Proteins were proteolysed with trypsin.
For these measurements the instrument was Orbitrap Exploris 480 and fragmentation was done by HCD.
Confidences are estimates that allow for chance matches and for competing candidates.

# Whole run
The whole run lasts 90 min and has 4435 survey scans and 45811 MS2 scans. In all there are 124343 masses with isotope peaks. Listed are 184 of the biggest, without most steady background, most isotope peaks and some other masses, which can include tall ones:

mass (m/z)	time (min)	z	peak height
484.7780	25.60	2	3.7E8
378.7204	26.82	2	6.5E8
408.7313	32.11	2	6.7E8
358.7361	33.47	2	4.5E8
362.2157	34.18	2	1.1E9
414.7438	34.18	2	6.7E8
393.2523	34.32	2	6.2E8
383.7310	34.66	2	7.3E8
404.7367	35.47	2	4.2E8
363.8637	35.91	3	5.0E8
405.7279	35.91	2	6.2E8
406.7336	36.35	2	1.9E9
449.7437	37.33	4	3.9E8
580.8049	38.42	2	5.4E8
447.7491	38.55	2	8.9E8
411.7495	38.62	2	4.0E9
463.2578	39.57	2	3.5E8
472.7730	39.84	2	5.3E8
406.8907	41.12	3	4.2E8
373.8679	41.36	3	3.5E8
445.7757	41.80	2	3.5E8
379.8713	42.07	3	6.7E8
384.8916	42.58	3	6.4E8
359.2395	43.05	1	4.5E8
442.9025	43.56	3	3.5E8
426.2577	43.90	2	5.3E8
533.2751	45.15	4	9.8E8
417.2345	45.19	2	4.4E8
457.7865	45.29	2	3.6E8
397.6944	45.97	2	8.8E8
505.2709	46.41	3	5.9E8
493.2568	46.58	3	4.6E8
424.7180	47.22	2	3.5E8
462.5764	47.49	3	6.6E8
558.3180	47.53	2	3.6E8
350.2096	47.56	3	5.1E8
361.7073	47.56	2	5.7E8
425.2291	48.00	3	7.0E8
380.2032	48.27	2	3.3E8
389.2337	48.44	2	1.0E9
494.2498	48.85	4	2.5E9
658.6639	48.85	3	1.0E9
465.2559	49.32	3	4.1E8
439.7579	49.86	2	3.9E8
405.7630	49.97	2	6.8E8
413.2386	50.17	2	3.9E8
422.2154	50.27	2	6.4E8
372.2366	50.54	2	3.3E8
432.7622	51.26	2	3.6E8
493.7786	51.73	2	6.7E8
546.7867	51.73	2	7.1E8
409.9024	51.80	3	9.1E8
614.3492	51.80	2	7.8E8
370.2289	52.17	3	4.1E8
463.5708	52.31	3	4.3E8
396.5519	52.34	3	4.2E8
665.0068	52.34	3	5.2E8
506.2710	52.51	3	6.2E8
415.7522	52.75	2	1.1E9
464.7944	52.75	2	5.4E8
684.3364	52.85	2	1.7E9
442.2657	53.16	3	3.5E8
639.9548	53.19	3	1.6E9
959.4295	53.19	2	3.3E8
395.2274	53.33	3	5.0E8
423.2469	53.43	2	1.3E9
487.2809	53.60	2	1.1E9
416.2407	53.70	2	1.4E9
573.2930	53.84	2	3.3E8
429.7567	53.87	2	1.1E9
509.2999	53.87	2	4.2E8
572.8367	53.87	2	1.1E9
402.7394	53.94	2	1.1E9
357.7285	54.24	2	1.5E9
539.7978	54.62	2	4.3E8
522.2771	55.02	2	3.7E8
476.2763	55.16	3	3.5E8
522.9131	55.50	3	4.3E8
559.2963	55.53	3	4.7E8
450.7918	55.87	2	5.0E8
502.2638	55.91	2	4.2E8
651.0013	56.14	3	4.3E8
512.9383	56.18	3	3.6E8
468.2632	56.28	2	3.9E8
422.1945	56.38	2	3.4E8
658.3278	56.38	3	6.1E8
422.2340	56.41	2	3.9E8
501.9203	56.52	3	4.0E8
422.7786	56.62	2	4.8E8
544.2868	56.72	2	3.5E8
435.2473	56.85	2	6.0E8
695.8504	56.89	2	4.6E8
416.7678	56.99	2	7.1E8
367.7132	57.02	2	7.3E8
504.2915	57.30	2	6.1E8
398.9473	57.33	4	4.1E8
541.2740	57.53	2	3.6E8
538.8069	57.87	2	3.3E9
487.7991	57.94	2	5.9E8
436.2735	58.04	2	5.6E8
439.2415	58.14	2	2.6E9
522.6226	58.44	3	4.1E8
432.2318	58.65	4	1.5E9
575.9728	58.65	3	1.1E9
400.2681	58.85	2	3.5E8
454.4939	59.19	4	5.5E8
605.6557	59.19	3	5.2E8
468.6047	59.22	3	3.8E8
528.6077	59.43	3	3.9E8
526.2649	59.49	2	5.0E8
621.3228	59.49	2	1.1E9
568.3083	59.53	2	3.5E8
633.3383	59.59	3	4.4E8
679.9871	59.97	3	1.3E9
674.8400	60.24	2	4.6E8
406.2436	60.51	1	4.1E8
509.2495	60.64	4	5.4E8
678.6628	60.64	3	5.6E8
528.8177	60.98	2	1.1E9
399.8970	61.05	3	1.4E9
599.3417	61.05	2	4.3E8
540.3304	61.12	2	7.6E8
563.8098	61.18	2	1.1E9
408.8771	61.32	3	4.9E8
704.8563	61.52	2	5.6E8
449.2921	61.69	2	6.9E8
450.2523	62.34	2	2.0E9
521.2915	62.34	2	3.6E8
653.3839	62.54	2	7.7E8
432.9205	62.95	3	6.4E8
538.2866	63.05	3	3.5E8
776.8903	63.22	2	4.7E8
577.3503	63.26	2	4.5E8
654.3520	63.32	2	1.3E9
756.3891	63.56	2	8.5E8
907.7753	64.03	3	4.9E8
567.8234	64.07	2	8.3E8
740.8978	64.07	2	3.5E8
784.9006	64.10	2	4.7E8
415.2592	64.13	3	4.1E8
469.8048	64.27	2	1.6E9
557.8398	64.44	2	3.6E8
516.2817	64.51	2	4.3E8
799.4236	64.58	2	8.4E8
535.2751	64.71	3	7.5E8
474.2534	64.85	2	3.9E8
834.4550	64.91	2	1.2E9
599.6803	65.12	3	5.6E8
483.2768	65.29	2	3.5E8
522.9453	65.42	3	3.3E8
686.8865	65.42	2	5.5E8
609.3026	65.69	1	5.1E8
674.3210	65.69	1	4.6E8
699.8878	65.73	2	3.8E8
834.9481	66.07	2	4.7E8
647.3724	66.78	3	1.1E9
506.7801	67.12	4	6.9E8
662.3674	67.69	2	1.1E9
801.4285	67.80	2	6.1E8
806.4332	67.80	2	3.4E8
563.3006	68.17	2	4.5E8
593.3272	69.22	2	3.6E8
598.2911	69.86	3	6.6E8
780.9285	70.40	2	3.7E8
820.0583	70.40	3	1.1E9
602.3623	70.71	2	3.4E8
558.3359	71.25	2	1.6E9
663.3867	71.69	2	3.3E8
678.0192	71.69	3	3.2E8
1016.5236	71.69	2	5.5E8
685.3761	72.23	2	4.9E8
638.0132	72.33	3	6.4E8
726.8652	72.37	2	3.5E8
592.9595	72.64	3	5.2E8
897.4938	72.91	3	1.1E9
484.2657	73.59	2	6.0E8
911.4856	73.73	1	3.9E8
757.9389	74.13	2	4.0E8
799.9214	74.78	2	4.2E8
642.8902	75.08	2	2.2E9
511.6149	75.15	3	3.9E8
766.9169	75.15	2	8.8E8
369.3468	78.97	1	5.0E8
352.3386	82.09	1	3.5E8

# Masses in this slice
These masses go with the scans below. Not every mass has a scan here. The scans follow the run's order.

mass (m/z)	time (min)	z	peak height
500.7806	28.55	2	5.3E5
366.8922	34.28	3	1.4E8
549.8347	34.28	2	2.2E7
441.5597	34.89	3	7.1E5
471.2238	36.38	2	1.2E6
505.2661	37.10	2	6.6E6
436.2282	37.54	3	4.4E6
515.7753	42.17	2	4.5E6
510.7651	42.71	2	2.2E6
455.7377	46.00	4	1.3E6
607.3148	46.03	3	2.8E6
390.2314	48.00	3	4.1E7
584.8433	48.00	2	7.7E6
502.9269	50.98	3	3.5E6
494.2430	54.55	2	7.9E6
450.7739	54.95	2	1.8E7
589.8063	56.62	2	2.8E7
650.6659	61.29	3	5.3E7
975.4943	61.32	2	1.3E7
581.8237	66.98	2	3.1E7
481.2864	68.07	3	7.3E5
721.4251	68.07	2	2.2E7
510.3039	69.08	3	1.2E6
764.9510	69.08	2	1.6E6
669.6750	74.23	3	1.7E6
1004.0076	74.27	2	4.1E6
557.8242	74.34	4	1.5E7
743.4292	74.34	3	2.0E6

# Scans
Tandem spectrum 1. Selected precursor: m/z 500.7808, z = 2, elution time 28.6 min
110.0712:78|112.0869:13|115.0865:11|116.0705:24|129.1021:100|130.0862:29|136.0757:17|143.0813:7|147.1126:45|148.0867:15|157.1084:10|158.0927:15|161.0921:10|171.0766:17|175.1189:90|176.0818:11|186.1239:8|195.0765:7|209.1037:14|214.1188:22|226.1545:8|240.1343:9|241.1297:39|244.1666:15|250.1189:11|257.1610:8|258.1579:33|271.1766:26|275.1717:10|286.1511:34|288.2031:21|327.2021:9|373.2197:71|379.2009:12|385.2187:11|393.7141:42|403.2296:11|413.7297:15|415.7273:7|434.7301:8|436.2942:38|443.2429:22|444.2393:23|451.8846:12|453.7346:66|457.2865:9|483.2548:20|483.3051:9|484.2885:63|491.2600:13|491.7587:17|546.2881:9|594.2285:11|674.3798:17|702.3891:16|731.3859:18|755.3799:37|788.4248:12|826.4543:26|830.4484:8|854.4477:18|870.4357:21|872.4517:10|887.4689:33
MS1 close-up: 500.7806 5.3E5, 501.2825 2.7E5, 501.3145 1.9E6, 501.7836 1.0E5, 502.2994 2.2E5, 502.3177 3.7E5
Candidate: LGQGRENVK
Confidence: firm, 99%
Peaks accounted for: 129.1021 y1-H2O, 147.1126 y1, 755.3799 b7, 887.4689 y8, 130.0862 y1-NH3, 826.4543 a8, 271.1766 a3, 444.2393 y8^2, 870.4357 y8-NH3, 854.4477 b8, 702.3891 y6, 112.0869 imm(R-NH3), 830.4484 y7, 415.7273 y7^2

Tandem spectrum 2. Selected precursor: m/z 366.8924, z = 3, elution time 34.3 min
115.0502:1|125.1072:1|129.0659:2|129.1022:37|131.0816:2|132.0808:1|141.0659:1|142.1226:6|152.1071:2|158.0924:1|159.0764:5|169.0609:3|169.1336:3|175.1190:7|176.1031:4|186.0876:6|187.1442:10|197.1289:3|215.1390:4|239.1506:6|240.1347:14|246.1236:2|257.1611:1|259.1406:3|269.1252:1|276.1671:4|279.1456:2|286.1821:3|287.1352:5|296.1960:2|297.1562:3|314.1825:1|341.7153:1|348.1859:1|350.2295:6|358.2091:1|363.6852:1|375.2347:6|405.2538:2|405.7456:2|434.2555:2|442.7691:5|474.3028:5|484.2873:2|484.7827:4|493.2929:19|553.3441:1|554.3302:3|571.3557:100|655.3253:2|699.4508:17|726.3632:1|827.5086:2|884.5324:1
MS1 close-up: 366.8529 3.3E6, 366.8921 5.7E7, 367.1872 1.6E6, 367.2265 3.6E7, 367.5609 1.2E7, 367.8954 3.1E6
Candidate: ITGQKPVVTR
Confidence: firm, 99%
Peaks accounted for: 571.3557 y5, 493.2929 y9^2, 699.4508 y6, 187.1442 a2, 175.1190 y1, 350.2295 y6^2, 375.2347 y3, 186.0876 GQ internal, 159.0764 TG internal, 442.7691 y8^2, 287.1352 TGQ internal, 474.3028 y4, 215.1390 b2, 484.7827 y9-NH3^2, 276.1671 y2, 286.1821 y5^2, 197.1289 b2-H2O, 259.1406 y2-NH3, 554.3302 y5-NH3, 484.2873 y9-H2O^2, 827.5086 y7, 405.7456 y7-NH3^2, 131.0816 TG-CO internal, 405.2538 y7-H2O^2, 296.1960 PVV internal, 434.2555 y8-NH3^2, 141.0659 TG-H2O internal, 358.2091 y3-NH3, 158.0924 y1-NH3, 269.1252 TGQ-H2O internal, 553.3441 y5-H2O, 341.7153 y6-NH3^2, 257.1611 QK internal, 314.1825 GQK internal, 884.5324 y8

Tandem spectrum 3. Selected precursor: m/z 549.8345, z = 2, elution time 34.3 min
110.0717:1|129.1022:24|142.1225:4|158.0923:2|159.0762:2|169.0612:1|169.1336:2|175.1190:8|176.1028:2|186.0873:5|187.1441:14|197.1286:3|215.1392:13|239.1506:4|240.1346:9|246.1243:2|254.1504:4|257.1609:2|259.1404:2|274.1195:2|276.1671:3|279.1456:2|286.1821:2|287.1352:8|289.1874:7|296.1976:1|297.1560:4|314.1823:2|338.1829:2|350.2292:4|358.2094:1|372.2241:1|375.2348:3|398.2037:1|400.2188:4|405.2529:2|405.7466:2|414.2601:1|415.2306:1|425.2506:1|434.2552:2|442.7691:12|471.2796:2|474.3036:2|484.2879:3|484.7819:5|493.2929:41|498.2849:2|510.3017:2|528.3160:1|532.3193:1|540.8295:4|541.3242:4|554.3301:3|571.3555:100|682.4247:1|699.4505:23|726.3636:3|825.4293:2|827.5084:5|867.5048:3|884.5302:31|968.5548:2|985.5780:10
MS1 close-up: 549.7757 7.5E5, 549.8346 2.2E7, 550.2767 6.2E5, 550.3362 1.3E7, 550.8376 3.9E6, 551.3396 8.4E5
The same neutral mass as scan 2, in a different charge state and at about the same time. The peaks in common include scan 2's y5, y5^2, y6, y6^2, y7, y8, y8^2 and y9^2.
Candidate: ITGQKPVVTR
Confidence: firm, 99%
Peaks accounted for: 571.3555 y5, 493.2929 y9^2, 884.5302 y8, 699.4505 y6, 187.1441 a2, 215.1392 b2, 442.7691 y8^2, 985.5780 y9, 287.1352 TGQ internal, 175.1190 y1, 186.0873 GQ internal, 484.7819 y9-NH3^2, 827.5084 y7, 541.3242 parent-NH3^2, 400.2188 b4, 540.8295 parent-H2O^2, 254.1504 b3-H2O, 350.2292 y6^2, 484.2879 y9-H2O^2, 197.1286 b2-H2O, 867.5048 y8-NH3, 375.2348 y3, 554.3301 y5-NH3, 276.1671 y2, 474.3036 y4, 159.0762 TG internal, 405.2529 y7-H2O^2, 259.1404 y2-NH3, 434.2552 y8-NH3^2, 286.1821 y5^2, 405.7466 y7-NH3^2, 314.1823 GQK internal, 257.1609 QK internal, 968.5548 y9-NH3, 158.0923 y1-NH3, 510.3017 b5-H2O, 528.3160 b5, 372.2241 a4, 414.2601 y7^2, 358.2094 y3-NH3, 415.2306 TGQK internal, 682.4247 y6-NH3, 296.1976 PVV internal

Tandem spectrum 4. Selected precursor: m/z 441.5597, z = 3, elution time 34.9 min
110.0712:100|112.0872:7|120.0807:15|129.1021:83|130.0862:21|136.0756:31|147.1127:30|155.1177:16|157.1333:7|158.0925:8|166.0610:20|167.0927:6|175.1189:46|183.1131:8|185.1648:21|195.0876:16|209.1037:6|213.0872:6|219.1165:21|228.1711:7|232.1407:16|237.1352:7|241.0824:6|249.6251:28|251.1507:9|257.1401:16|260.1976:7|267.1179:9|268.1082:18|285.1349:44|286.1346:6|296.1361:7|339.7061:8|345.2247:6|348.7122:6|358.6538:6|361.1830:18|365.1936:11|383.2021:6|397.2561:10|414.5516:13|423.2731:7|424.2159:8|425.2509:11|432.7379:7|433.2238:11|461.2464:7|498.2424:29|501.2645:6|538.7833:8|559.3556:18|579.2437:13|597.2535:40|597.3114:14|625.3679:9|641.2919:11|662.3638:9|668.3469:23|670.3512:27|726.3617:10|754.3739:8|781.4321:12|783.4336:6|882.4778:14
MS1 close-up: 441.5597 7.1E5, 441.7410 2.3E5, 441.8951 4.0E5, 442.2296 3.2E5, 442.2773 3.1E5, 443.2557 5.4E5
Candidate: M[Oxidation]VGHTIAVHEGR
Confidence: firm, 99%
Peaks accounted for: 110.0712 imm(H), 175.1189 y1, 498.2424 y4, 249.6251 y4^2, 668.3469 y6, 219.1165 a2, 361.1830 y3, 232.1407 y2, 882.4778 y8, 597.3114 y5, 781.4321 y7, 726.3617 b7, 662.3638 b7-CH4SO, 158.0925 y1-NH3, 538.7833 y10^2, 183.1131 b2-CH4SO, 296.1361 GHT internal, 432.7379 y8-H2O^2, 112.0872 imm(R-NH3), 501.2645 y9-H2O^2

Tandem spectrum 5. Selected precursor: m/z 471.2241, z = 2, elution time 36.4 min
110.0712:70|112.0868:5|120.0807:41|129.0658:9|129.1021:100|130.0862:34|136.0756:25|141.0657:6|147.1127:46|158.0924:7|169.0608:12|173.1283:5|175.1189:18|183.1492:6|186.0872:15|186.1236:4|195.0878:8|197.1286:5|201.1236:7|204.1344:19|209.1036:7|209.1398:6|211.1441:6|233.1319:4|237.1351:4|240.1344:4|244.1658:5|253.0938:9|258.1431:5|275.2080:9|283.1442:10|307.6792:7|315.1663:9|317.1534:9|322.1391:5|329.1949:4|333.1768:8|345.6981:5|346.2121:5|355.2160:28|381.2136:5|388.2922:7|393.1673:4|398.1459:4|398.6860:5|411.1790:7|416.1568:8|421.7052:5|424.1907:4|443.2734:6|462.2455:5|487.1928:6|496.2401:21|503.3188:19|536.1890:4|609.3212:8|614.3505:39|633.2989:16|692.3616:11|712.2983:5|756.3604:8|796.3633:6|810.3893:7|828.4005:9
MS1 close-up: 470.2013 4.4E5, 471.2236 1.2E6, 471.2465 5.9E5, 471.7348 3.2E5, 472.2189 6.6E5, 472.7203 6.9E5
Candidate: GQM[Oxidation]LYEGK
Confidence: firm, 98%
Peaks accounted for: 129.1021 y1-H2O, 147.1127 y1, 130.0862 y1-NH3, 136.0756 imm(Y), 496.2401 y4, 204.1344 y2, 186.0872 b2, 169.0608 b2-NH3, 692.3616 y6-CH4SO, 315.1663 y3-H2O, 756.3604 y6, 609.3212 y5, 333.1768 y3, 158.0924 a2, 424.1907 M[Oxidation]LY internal, 186.1236 y2-H2O

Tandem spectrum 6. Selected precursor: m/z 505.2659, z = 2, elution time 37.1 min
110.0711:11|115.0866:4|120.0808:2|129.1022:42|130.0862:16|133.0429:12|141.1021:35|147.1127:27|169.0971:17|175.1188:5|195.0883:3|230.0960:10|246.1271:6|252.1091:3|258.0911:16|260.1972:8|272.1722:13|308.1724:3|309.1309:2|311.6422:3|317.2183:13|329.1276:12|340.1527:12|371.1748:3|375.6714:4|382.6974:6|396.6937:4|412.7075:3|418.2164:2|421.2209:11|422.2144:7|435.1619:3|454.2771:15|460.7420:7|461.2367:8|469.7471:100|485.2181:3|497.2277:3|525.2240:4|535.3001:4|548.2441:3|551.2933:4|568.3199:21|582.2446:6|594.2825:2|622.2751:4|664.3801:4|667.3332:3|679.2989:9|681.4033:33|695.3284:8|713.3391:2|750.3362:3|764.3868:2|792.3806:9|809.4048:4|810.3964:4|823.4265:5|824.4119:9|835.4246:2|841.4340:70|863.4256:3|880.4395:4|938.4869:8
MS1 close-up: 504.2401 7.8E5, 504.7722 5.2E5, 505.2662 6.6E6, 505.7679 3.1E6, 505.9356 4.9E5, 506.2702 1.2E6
Candidate: APC[Carbamidomethyl]INHGLK
Confidence: firm, 99%
Peaks accounted for: 469.7471 y8^2, 841.4340 y7, 129.1022 y1-H2O, 141.1021 a2, 681.4033 y6, 147.1127 y1, 568.3199 y5, 169.0971 b2, 130.0862 y1-NH3, 258.0911 PC[Carbamidomethyl] internal, 454.2771 y4, 317.2183 y3, 329.1276 b3, 133.0429 imm(C(cam)), 421.2209 y7^2, 110.0711 imm(H), 230.0960 PC[Carbamidomethyl]-CO internal, 824.4119 y7-NH3, 679.2989 PC[Carbamidomethyl]INHG internal, 461.2367 y8-NH3^2, 938.4869 y8, 260.1972 y2, 422.2144 INHG internal, 551.2933 y5-NH3, 622.2751 PC[Carbamidomethyl]INH internal, 664.3801 y6-NH3, 525.2240 C[Carbamidomethyl]INH internal, 375.6714 b7^2, 371.1748 PC[Carbamidomethyl]I internal, 308.1724 HGL internal, 863.4256 b8, 252.1091 NH internal, 195.0883 HG internal, 485.2181 PC[Carbamidomethyl]IN internal, 750.3362 b7, 412.7075 y7-NH3^2, 309.1309 NHG internal, 835.4246 a8

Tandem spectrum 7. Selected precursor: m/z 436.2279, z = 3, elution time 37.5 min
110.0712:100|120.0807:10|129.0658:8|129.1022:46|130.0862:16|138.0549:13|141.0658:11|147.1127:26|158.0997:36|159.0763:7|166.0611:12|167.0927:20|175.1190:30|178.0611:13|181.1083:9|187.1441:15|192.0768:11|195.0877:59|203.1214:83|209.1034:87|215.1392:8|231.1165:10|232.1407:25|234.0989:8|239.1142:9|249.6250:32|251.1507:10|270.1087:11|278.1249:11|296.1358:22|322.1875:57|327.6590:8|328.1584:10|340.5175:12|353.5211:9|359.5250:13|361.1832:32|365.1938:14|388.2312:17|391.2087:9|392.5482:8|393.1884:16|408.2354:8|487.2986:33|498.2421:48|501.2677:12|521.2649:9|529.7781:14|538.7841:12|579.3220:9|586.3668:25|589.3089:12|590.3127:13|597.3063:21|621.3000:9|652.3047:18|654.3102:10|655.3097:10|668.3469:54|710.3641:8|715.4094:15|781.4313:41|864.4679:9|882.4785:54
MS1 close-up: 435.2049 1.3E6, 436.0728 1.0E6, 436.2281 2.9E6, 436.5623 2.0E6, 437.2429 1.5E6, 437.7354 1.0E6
Relative to scan 4, the neutral mass is about 16.00 Da lighter. Shared peaks include that scan's y3, y4, y4^2, y5, y6, y7, y8 and y10^2. Moved by the same mass: that scan's b7 to 710.3641.
Candidate: MVGHTIAVHEGR
Confidence: firm, 99%
Peaks accounted for: 110.0712 imm(H), 203.1214 a2, 195.0877 GH internal, 668.3469 y6, 882.4785 y8, 498.2421 y4, 781.4313 y7, 361.1832 y3, 249.6250 y4^2, 175.1190 y1, 232.1407 y2, 296.1358 GHT internal, 597.3063 y5, 167.0927 GH-CO internal, 187.1441 TI-CO internal, 529.7781 y10-H2O^2, 359.5250 y10^3, 501.2677 y9-H2O^2, 538.7841 y10^2, 340.5175 y9^3, 278.1249 GHT-H2O internal, 231.1165 b2, 239.1142 HT internal, 864.4679 y8-H2O, 392.5482 y11^3, 710.3641 b7, 215.1392 TI internal

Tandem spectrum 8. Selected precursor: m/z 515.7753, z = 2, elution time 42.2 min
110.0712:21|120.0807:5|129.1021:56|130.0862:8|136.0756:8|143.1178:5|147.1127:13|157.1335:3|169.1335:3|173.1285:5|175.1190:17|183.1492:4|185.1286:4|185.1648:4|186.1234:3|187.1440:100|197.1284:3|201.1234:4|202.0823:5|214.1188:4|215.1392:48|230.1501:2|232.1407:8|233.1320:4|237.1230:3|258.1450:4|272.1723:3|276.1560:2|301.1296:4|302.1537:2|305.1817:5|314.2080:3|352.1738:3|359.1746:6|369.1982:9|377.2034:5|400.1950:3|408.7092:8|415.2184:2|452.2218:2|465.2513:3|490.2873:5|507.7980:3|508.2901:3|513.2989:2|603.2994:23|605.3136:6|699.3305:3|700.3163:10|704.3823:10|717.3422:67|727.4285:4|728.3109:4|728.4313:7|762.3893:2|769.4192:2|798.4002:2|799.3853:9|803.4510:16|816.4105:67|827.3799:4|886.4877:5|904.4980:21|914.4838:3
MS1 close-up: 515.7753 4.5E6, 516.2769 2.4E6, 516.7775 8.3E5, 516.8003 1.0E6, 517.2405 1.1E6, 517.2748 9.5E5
Candidate: TLVNSFHGR
Confidence: firm, 99%
Peaks accounted for: 187.1440 a2, 816.4105 y7, 717.3422 y6, 215.1392 b2, 603.2994 y5, 110.0712 imm(H), 175.1190 y1, 700.3163 y6-NH3, 799.3853 y7-NH3, 369.1982 y3, 408.7092 y7^2, 232.1407 y2, 359.1746 y6^2, 120.0807 imm(F), 202.0823 NS internal, 214.1188 VN internal, 400.1950 y7-NH3^2, 314.2080 b3, 352.1738 y3-NH3, 465.2513 y8^2, 699.3305 y6-H2O, 197.1284 b2-H2O, 186.1234 VN-CO internal, 302.1537 y5^2, 798.4002 y7-H2O

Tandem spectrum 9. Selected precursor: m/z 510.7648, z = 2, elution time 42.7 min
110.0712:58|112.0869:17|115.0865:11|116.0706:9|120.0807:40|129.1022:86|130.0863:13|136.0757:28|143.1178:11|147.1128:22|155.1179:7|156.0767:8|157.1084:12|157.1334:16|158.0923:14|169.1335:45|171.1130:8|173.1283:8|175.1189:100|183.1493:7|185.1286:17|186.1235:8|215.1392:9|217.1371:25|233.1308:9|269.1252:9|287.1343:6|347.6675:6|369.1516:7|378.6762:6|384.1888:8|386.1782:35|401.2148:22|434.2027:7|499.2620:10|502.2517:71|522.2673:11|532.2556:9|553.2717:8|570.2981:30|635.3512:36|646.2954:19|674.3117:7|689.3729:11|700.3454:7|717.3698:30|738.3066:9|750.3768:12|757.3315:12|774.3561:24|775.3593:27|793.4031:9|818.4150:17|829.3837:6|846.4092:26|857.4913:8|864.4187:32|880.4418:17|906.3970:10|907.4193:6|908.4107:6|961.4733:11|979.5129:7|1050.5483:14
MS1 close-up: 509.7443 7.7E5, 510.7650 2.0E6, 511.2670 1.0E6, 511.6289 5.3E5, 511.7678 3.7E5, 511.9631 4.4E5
Candidate: RNDLAFER
Confidence: firm, 99%
Peaks accounted for: 175.1189 y1, 502.2517 parent-NH3^2, 120.0807 imm(F), 635.3512 y5, 386.1782 b3, 864.4187 y7, 717.3698 b6, 570.2981 b5, 846.4092 b7, 185.1286 LA internal, 818.4150 a7, 112.0869 imm(R-NH3), 157.1334 LA-CO internal, 158.0923 y1-NH3, 750.3768 y6, 157.1084 y1-H2O, 522.2673 y4, 689.3729 a6, 499.2620 b4, 553.2717 b5-NH3, 700.3454 b6-NH3, 369.1516 b3-NH3, 434.2027 y3-NH3, 287.1343 y2-NH3, 829.3837 b7-NH3

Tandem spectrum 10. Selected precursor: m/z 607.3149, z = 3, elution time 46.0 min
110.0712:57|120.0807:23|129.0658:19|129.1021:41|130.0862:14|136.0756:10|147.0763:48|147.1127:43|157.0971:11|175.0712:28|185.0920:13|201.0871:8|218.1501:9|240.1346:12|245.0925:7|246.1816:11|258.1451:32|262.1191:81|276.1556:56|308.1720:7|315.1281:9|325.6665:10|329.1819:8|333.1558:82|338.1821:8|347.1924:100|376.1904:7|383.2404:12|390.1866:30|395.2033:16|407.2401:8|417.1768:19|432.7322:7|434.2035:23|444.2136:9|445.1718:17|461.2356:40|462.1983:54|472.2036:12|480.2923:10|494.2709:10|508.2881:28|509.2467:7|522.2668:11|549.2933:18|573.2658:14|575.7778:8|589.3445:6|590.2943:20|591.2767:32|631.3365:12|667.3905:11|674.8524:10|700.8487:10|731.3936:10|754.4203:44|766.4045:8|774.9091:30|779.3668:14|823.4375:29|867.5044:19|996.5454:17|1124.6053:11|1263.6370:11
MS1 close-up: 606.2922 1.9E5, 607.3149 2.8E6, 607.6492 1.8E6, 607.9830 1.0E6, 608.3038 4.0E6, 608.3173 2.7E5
Candidate: SSPSLSHQEISGNLHVK
Confidence: firm, 99%
Peaks accounted for: 110.0712 imm(H), 147.0763 a2, 754.4203 y7, 147.1127 y1, 129.1021 y1-H2O, 258.1451 ISG internal, 774.9091 y14^2, 823.4375 y15^2, 175.0712 b2, 867.5044 y8, 549.2933 y15^3, 996.5454 y9, 779.3668 b15-NH3^2, 130.0862 y1-NH3, 631.3365 y11^2, 383.2404 y3, 240.1346 ISG-H2O internal, 667.3905 y6, 1124.6053 y10, 246.1816 y2, 522.2668 PSLSH internal, 731.3936 y13^2, 674.8524 y12^2, 338.1821 LSH internal

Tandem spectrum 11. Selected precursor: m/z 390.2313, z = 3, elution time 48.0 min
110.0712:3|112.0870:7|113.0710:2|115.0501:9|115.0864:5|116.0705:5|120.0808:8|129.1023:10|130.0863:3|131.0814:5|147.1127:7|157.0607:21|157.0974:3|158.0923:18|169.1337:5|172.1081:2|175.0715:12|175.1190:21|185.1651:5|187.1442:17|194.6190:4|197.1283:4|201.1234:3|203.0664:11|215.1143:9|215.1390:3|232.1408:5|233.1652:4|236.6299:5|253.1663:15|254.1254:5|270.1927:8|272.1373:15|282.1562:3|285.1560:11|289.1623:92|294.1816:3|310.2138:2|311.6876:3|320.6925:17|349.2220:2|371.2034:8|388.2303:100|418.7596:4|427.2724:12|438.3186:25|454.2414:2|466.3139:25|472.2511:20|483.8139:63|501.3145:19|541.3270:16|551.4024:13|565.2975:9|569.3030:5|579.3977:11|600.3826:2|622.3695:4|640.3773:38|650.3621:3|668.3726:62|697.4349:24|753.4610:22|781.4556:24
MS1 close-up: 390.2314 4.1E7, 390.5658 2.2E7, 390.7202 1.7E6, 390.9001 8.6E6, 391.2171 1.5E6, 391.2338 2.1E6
Candidate: SDIRPVIVGGR
Confidence: firm, 99%
Peaks accounted for: 388.2303 y4, 289.1623 y3, 483.8139 y9^2, 668.3726 b6, 640.3773 a6, 466.3139 IRPV internal, 697.4349 y7, 781.4556 b7, 753.4610 a7, 175.1190 y1, 472.2511 b4, 501.3145 y5, 158.0923 y1-NH3, 541.3270 y10^2, 272.1373 y3-NH3, 427.2724 y8^2, 175.0715 a2, 203.0664 b2, 285.1560 b5^2, 129.1023 VG-CO internal, 215.1143 y2-NH3, 115.0501 GG internal, 270.1927 IR internal, 371.2034 y4-NH3, 112.0870 imm(R-NH3), 236.6299 b4^2, 232.1408 y2, 169.1337 PV-CO internal, 569.3030 b5, 194.6190 y4^2, 197.1283 PV internal, 418.7596 y8-NH3^2, 650.3621 b6-H2O, 157.0974 VG internal, 310.2138 PVI internal, 600.3826 y6, 454.2414 b4-H2O, 349.2220 y7^2

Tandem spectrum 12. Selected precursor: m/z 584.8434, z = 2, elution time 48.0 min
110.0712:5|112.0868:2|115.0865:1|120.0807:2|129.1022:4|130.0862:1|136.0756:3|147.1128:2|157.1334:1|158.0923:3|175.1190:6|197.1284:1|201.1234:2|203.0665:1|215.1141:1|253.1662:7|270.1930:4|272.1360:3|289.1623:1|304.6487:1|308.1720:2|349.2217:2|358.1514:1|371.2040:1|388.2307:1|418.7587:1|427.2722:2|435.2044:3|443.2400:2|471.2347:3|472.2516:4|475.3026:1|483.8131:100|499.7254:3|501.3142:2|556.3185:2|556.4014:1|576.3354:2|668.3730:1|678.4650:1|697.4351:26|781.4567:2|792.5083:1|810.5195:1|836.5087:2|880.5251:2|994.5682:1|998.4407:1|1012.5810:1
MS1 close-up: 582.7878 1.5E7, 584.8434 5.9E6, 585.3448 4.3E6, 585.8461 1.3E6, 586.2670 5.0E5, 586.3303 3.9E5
The same neutral mass as scan 11, at another charge and at about the same time. Recurring here: scan 11's y1, y3, y4, y5, y7, y7^2, y8^2 and y9^2.
Candidate: SDIRPVIVGGR
Confidence: firm, 99%
Peaks accounted for: 483.8131 y9^2, 697.4351 y7, 175.1190 y1, 270.1930 IR internal, 472.2516 b4, 158.0923 y1-NH3, 272.1360 y3-NH3, 781.4567 b7, 836.5087 y8-NH3, 501.3142 y5, 112.0868 imm(R-NH3), 349.2217 y7^2, 880.5251 b8, 576.3354 parent-NH3^2, 427.2722 y8^2, 994.5682 b10, 418.7587 y8-NH3^2, 215.1141 y2-NH3, 289.1623 y3, 371.2040 y4-NH3, 668.3730 b6, 197.1284 PV internal, 475.3026 y9-NH3^2, 388.2307 y4, 203.0665 b2

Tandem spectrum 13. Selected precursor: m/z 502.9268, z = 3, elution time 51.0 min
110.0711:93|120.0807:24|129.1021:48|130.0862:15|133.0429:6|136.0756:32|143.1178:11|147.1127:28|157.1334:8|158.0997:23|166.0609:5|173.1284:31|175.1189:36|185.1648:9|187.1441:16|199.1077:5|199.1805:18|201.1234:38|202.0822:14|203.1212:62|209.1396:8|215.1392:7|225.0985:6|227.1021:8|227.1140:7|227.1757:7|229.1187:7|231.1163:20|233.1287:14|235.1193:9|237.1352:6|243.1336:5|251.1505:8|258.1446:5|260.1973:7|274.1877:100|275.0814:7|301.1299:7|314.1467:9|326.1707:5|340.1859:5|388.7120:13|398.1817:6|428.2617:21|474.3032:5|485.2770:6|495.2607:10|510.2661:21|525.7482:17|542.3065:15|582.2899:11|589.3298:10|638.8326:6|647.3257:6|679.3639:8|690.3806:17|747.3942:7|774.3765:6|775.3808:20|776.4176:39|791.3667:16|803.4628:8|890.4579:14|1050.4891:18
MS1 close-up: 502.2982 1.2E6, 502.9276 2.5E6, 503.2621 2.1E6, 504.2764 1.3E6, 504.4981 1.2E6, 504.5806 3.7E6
Candidate: MVIIC[Carbamidomethyl]NPHNPVGR
Confidence: firm, 99%
Peaks accounted for: 110.0711 imm(H), 203.1212 a2, 776.4176 y7, 175.1189 y1, 428.2617 y4, 231.1163 b2, 1050.4891 y9, 525.7482 y9^2, 542.3065 y5, 890.4579 y8, 388.7120 y7^2, 582.2899 y10^2, 679.3639 y6, 133.0429 imm(C(cam)), 638.8326 y11^2, 340.1859 y6^2

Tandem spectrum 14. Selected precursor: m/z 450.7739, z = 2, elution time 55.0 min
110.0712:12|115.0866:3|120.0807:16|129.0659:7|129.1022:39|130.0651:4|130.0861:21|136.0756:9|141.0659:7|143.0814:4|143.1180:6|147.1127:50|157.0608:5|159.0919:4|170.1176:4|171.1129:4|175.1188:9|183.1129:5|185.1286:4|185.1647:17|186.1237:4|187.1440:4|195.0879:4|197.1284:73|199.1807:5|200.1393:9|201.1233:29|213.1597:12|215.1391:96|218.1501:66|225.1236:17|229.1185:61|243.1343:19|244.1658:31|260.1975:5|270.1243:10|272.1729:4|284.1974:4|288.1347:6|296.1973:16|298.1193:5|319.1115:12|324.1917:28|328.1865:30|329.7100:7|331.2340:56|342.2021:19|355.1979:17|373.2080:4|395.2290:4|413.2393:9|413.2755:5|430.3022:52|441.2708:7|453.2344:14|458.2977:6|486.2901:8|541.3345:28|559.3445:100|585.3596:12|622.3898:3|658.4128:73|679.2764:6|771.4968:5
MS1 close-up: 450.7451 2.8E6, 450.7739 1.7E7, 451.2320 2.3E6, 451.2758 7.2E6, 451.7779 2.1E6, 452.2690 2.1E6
Candidate: ELVEVLAK
Confidence: firm, 99%
Peaks accounted for: 559.3445 y5, 215.1391 a2, 658.4128 y6, 218.1501 y2, 229.1185 VE internal, 331.2340 y3, 430.3022 y4, 147.1127 y1, 129.1022 y1-H2O, 328.1865 VEV internal, 201.1233 y2-NH3, 541.3345 y5-H2O, 324.1917 b3-H2O, 130.0861 y1-NH3, 243.1343 b2, 342.2021 b3, 185.1647 LV-CO internal, 225.1236 b2-H2O, 453.2344 b4-H2O, 213.1597 LV internal, 413.2393 EVLA internal, 200.1393 y2-H2O, 441.2708 LVEV internal, 329.7100 y6^2, 771.4968 y7, 413.2755 y4-NH3, 284.1974 VLA internal, 185.1286 LA internal

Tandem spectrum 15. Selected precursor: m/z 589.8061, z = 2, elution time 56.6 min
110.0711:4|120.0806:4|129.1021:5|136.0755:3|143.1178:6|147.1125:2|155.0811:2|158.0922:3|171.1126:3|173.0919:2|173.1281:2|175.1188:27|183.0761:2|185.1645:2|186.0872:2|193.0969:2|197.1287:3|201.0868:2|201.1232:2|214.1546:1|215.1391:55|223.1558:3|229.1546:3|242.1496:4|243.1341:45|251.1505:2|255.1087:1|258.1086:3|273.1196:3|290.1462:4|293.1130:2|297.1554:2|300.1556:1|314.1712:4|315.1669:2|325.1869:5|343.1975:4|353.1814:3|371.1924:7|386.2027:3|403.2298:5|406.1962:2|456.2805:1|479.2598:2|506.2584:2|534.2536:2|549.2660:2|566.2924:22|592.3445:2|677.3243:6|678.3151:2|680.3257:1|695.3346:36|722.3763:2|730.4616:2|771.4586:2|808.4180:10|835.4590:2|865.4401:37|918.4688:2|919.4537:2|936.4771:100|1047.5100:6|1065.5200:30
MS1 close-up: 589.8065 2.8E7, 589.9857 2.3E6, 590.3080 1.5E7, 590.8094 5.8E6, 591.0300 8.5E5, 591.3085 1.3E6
Candidate: IEAGIEYLDR
Confidence: firm, 99%
Peaks accounted for: 936.4771 y8, 215.1391 a2, 243.1341 b2, 865.4401 y7, 695.3346 y5, 1065.5200 y9, 175.1188 y1, 566.2924 y4, 808.4180 y6, 371.1924 b4, 677.3243 y5-H2O, 1047.5100 y9-H2O, 143.1178 GI-CO internal, 403.2298 y3, 290.1462 y2, 242.1496 AGI internal, 314.1712 b3, 343.1975 a4, 273.1196 y2-NH3, 136.0755 imm(Y), 386.2027 y3-NH3, 258.1086 EAG internal, 171.1126 GI internal, 353.1814 b4-H2O, 158.0922 y1-NH3, 293.1130 EY internal, 173.0919 EA-CO internal, 678.3151 y5-NH3, 201.0868 EA internal, 549.2660 y4-NH3, 919.4537 y8-NH3, 183.0761 EA-H2O internal, 406.1962 IEY internal, 918.4688 y8-H2O, 300.1556 GIE internal

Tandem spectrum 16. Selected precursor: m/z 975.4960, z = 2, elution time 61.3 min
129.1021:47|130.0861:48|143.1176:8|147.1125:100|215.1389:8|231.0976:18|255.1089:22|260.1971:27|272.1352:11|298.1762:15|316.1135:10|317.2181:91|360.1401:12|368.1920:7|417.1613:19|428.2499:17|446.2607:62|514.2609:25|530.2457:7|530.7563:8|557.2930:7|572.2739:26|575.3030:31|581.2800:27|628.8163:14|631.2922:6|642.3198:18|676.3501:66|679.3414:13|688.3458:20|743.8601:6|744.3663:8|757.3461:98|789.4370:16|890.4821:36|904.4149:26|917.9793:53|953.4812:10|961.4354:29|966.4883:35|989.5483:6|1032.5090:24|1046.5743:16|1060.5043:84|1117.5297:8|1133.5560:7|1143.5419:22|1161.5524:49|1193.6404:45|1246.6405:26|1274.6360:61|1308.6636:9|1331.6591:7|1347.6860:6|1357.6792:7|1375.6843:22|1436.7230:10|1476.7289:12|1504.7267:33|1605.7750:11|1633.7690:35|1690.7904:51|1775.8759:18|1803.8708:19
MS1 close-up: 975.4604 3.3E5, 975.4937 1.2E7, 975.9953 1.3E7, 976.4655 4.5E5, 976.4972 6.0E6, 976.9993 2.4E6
Candidate: DRIEQDFGVTITEEGIK
Confidence: firm, 99%
Peaks accounted for: 147.1125 y1, 757.3461 b6, 317.2181 y3, 1060.5043 b9, 676.3501 y6, 446.2607 y4, 1274.6360 b11, 917.9793 y16^2, 1690.7904 b15, 1161.5524 b10, 130.0861 y1-NH3, 129.1021 y1-H2O, 1193.6404 y11, 890.4821 y8, 1633.7690 b14, 966.4883 parent-H2O^2, 1504.7267 b13, 575.3030 y5, 961.4354 b8, 260.1971 y2, 581.2800 b10^2, 572.2739 b10-H2O^2, 904.4149 b7, 1246.6405 a11, 514.2609 b4, 1032.5090 a9, 255.1089 b2-NH3, 1375.6843 b12, 1143.5419 b10-H2O, 688.3458 b12^2, 417.1613 TEEG internal, 1803.8708 b16, 231.0976 TE internal, 642.3198 b5, 1775.8759 a16, 428.2499 y4-H2O, 789.4370 y7, 1046.5743 y10, 628.8163 b11-H2O^2, 679.3414 b12-H2O^2, 360.1401 TEE internal, 1476.7289 a13, 272.1352 b2, 1605.7750 a14, 316.1135 EEG internal, 1436.7230 y13, 1308.6636 y12, 744.3663 b13-H2O^2 isotope, 530.7563 b9^2, 215.1389 TI internal, 368.1920 b3-NH3, 557.2930 y5-H2O, 1357.6792 b12-H2O, 1133.5560 a10, 743.8601 b13-H2O^2, 1347.6860 a12, 989.5483 y9

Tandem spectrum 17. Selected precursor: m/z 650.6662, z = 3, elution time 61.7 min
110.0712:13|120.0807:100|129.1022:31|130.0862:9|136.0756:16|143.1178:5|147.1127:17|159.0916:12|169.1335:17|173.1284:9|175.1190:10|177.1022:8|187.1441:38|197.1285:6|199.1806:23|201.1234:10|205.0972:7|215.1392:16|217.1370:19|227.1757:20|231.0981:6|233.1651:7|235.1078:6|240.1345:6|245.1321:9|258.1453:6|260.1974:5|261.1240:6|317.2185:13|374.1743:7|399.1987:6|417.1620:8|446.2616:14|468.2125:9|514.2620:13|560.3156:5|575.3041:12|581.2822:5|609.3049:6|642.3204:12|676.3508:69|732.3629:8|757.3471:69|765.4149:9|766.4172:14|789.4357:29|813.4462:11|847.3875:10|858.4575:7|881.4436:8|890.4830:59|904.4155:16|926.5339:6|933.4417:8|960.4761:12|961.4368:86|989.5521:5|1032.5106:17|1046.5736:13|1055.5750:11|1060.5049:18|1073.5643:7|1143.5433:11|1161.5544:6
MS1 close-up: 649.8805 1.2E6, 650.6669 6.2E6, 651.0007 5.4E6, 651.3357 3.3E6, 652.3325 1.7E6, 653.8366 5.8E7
The same neutral mass as scan 16, in a different charge state and at about the same time. Shared peaks include scan 16's y3, y4, y5, y6, y7, y8, y9 and y10.
Candidate: DRIEQDFGVTITEEGIK
Confidence: firm, 99%
Peaks accounted for: 120.0807 imm(F), 961.4368 b8, 676.3508 y6, 757.3471 b6, 890.4830 y8, 187.1441 TI-CO internal, 129.1022 y1-H2O, 789.4357 y7, 1060.5049 b9, 1032.5106 a9, 147.1127 y1, 215.1392 TI internal, 904.4155 b7, 446.2616 y4, 514.2620 b4, 317.2185 y3, 1046.5736 y10, 642.3204 b5, 575.3041 y5, 1143.5433 b10-H2O, 201.1234 VT internal, 130.0862 y1-NH3, 173.1284 VT-CO internal, 933.4417 a8, 177.1022 FG-CO internal, 417.1620 TEEG internal, 205.0972 FG internal, 1161.5544 b10, 258.1453 GVT internal, 197.1285 TI-H2O internal, 231.0981 TE internal, 240.1345 GVT-H2O internal, 260.1974 y2, 581.2822 b10^2, 989.5521 y9

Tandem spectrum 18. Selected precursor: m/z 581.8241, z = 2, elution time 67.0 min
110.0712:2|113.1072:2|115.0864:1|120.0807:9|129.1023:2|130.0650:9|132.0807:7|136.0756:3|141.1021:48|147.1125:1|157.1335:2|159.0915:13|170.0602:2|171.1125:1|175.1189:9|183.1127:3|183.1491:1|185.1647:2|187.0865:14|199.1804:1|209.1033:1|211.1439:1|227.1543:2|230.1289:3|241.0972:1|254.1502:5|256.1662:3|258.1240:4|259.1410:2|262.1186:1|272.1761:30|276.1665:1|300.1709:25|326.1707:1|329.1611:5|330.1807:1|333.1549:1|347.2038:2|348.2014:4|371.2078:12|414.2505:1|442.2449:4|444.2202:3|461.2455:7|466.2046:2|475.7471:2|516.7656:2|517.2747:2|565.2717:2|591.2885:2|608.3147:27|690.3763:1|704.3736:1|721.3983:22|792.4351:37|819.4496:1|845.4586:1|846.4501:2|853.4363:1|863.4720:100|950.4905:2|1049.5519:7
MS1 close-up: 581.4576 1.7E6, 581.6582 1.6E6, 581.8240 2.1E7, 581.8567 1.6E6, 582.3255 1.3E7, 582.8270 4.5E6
Candidate: LWAAIFNATR
Confidence: firm, 99%
Peaks accounted for: 863.4720 y8, 792.4351 y7, 272.1761 a2, 608.3147 y5, 300.1709 b2, 721.3983 y6, 159.0915 imm(W), 371.2078 b3, 175.1189 y1, 120.0807 imm(F), 461.2455 y4, 1049.5519 y9, 329.1611 WAA internal, 442.2449 b4, 258.1240 WA internal, 256.1662 AAI internal, 230.1289 WA-CO internal, 444.2202 y4-NH3, 846.4501 y8-NH3, 591.2885 y5-NH3, 347.2038 y3, 259.1410 y2-NH3, 516.7656 y9-NH3^2, 414.2505 a4, 262.1186 FN internal, 330.1807 y3-NH3, 276.1665 y2, 845.4586 y8-H2O, 704.3736 y6-NH3, 333.1549 FNA internal

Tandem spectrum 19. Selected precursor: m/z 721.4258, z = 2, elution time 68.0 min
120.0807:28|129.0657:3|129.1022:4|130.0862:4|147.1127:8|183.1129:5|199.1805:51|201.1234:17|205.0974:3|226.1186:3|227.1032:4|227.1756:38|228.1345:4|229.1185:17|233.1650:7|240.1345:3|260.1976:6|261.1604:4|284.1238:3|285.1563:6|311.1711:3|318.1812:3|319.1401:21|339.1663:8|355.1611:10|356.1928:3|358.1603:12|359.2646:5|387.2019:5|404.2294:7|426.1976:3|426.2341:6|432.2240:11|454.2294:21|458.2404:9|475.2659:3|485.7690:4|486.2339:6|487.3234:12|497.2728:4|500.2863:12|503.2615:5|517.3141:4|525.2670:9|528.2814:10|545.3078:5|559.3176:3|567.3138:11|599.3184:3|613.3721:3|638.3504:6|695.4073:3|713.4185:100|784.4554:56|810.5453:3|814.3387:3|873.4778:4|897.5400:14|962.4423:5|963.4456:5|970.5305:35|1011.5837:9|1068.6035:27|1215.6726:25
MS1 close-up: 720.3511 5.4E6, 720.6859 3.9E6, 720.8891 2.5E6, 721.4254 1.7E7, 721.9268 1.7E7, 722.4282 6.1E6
Candidate: ILFGNLAPEGAVIK
Confidence: firm, 99%
Peaks accounted for: 713.4185 y7, 784.4554 y8, 199.1805 a2, 227.1756 b2, 120.0807 imm(F), 1068.6035 y11, 1215.6726 y12, 454.2294 PEGAV internal, 319.1401 FGN internal, 897.5400 y9, 487.3234 y5, 567.3138 PEGAVI internal, 432.2240 LFGN internal, 355.1611 APEG internal, 528.2814 b5-NH3, 1011.5837 y10, 147.1127 y1, 233.1650 LF-CO internal, 285.1563 GNL internal, 260.1976 y2, 359.2646 y3, 545.3078 b5, 228.1345 NL internal, 129.1022 y1-H2O, 227.1032 PE internal, 517.3141 a5, 130.0862 y1-NH3, 261.1604 LF internal, 205.0974 FG internal, 318.1812 LFG internal, 356.1928 GNLA internal, 284.1238 PEG internal, 695.4073 y7-H2O, 129.0657 GA internal

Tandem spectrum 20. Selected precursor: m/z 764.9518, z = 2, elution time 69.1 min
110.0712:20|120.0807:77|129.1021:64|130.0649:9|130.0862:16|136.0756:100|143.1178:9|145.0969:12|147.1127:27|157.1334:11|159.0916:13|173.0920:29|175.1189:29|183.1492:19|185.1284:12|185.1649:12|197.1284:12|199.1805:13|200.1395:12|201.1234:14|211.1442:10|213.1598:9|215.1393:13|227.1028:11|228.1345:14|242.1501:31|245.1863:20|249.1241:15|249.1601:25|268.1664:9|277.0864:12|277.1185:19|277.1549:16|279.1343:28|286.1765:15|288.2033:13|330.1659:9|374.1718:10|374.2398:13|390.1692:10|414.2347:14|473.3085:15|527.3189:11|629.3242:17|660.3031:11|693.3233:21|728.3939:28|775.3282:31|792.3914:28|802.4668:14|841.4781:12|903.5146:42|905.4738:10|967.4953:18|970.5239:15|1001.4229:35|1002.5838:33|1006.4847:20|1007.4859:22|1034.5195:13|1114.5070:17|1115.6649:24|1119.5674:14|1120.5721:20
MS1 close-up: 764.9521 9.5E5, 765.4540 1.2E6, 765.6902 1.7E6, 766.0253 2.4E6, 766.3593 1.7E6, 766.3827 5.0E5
Candidate: TALQLVTSEIVQVK
Confidence: firm, 99%
Peaks accounted for: 129.1021 y1-H2O, 903.5146 y8, 1002.5838 y9, 173.0920 b2, 147.1127 y1, 1115.6649 y10, 130.0862 y1-NH3, 473.3085 y4, 286.1765 b3, 802.4668 y7, 414.2347 b4, 374.2398 y3, 145.0969 a2, 527.3189 b5, 268.1664 b3-H2O, 330.1659 SEI internal

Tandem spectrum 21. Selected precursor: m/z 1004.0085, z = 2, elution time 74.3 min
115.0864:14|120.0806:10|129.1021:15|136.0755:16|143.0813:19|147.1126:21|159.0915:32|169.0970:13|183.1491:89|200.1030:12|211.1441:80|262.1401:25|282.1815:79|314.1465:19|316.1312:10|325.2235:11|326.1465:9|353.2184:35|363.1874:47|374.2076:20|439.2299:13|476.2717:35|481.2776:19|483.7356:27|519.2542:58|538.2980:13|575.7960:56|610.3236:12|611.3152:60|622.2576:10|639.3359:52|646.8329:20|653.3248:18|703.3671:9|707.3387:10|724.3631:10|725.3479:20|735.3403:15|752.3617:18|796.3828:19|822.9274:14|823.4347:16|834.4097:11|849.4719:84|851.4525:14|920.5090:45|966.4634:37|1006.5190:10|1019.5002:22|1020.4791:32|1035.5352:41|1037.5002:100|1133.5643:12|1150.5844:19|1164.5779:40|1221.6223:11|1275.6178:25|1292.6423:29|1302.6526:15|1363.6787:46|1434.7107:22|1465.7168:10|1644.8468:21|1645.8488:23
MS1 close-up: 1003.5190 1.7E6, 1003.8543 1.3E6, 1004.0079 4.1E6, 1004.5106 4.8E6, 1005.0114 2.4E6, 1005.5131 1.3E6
Candidate: LLWEYGSVENVLDNIDK
Confidence: good, 90%
Peaks accounted for: 159.0915 imm(W), 262.1401 y2, 147.1126 y1, 136.0755 imm(Y), 129.1021 y1-H2O, 1302.6526 y12, 1465.7168 y13, 724.3631 y13-H2O^2

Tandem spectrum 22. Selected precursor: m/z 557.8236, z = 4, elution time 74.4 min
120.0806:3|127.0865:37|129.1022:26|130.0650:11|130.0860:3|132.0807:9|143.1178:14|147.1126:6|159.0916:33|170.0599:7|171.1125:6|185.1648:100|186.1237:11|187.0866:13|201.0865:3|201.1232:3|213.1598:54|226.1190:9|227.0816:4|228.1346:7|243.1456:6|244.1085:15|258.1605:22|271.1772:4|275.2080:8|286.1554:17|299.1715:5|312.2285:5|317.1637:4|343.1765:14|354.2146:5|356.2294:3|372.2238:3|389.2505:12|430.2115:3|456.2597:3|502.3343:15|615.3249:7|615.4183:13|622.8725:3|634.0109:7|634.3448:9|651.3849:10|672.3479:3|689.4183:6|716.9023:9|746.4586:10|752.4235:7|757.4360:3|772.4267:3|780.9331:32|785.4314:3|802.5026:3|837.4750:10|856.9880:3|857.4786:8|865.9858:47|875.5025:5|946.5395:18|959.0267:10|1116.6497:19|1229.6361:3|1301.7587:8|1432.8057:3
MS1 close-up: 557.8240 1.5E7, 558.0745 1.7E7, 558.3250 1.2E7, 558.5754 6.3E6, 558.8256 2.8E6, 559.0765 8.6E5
Candidate: VIVWGLGAMGKGIAEMLLNKK
Confidence: firm, 99%
Peaks accounted for: 185.1648 a2, 213.1598 b2, 865.9858 y17^2, 159.0916 imm(W), 780.9331 y15^2, 129.1022 y1-H2O, 258.1605 VW-CO internal, 1116.6497 y10, 946.5395 y8, 286.1554 VW internal, 244.1085 WG internal, 502.3343 y4, 143.1178 GL-CO internal, 343.1765 VWG internal, 615.4183 y5, 389.2505 y3, 186.1237 GK internal, 837.4750 y16^2, 959.0267 y18^2, 651.3849 y12^2, 746.4586 y6, 716.9023 y13^2, 275.2080 y2, 1301.7587 y12, 228.1346 LN internal, 752.4235 y14^2, 147.1126 y1, 171.1125 GL internal, 243.1456 NK internal, 299.1715 GLGA internal, 312.2285 b3, 875.5025 y7, 317.1637 MGK internal, 201.0865 AE internal, 856.9880 y17-H2O^2, 622.8725 y11^2, 130.0860 y1-NH3, 372.2238 y3-NH3, 1432.8057 y13, 772.4267 y15-NH3^2, 456.2597 IVWG internal, 356.2294 LNK internal

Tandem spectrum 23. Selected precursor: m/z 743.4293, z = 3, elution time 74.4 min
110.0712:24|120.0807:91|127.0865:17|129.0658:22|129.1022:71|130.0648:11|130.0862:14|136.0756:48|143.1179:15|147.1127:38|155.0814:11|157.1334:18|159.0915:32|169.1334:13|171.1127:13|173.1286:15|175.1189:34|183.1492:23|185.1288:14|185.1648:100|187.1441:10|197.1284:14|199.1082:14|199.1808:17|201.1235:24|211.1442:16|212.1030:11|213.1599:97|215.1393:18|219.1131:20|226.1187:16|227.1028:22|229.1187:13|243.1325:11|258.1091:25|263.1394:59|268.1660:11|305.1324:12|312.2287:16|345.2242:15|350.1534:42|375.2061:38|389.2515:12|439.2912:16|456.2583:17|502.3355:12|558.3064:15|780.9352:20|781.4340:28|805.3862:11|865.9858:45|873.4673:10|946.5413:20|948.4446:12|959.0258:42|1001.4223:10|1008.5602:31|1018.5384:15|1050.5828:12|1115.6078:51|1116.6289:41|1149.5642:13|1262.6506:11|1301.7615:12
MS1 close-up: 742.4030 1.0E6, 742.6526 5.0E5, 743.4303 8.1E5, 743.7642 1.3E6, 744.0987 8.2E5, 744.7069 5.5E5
The same neutral mass as scan 22, in a different charge state and at about the same time. Shared peaks include scan 22's y1, y3, y4, y8, y12, y15^2, y17^2 and y18^2.
Candidate: VIVWGLGAMGKGIAEMLLNKK
Confidence: firm, 99%
Peaks accounted for: 185.1648 a2, 213.1599 b2, 129.1022 y1-H2O, 865.9858 y17^2, 959.0258 y18^2, 147.1127 y1, 159.0915 imm(W), 1008.5602 y19^2, 781.4340 y15^2 isotope, 780.9352 y15^2, 946.5413 y8, 456.2583 IVWG internal, 312.2287 b3, 130.0862 y1-NH3, 502.3355 y4, 1301.7615 y12, 389.2515 y3

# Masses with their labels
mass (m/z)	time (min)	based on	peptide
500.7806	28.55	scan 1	LGQGRENVK
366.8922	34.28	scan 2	ITGQKPVVTR
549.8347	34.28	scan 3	ITGQKPVVTR
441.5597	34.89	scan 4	M[Oxidation]VGHTIAVHEGR
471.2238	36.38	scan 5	GQM[Oxidation]LYEGK
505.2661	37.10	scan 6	APC[Carbamidomethyl]INHGLK
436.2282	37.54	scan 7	MVGHTIAVHEGR
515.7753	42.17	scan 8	TLVNSFHGR
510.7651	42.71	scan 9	RNDLAFER
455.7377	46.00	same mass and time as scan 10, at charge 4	SSPSLSHQEISGNLHVK
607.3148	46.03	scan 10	SSPSLSHQEISGNLHVK
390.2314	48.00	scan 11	SDIRPVIVGGR
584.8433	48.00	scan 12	SDIRPVIVGGR
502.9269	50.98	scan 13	MVIIC[Carbamidomethyl]NPHNPVGR
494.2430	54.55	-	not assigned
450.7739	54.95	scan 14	ELVEVLAK
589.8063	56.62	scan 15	IEAGIEYLDR
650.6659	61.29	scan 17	DRIEQDFGVTITEEGIK
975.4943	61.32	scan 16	DRIEQDFGVTITEEGIK
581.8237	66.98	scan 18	LWAAIFNATR
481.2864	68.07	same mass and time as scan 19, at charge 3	ILFGNLAPEGAVIK
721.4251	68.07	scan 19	ILFGNLAPEGAVIK
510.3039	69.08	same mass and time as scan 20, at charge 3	TALQLVTSEIVQVK
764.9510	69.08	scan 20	TALQLVTSEIVQVK
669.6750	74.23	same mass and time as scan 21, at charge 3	LLWEYGSVENVLDNIDK
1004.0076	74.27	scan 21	LLWEYGSVENVLDNIDK
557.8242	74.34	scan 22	VIVWGLGAMGKGIAEMLLNKK
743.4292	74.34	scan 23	VIVWGLGAMGKGIAEMLLNKK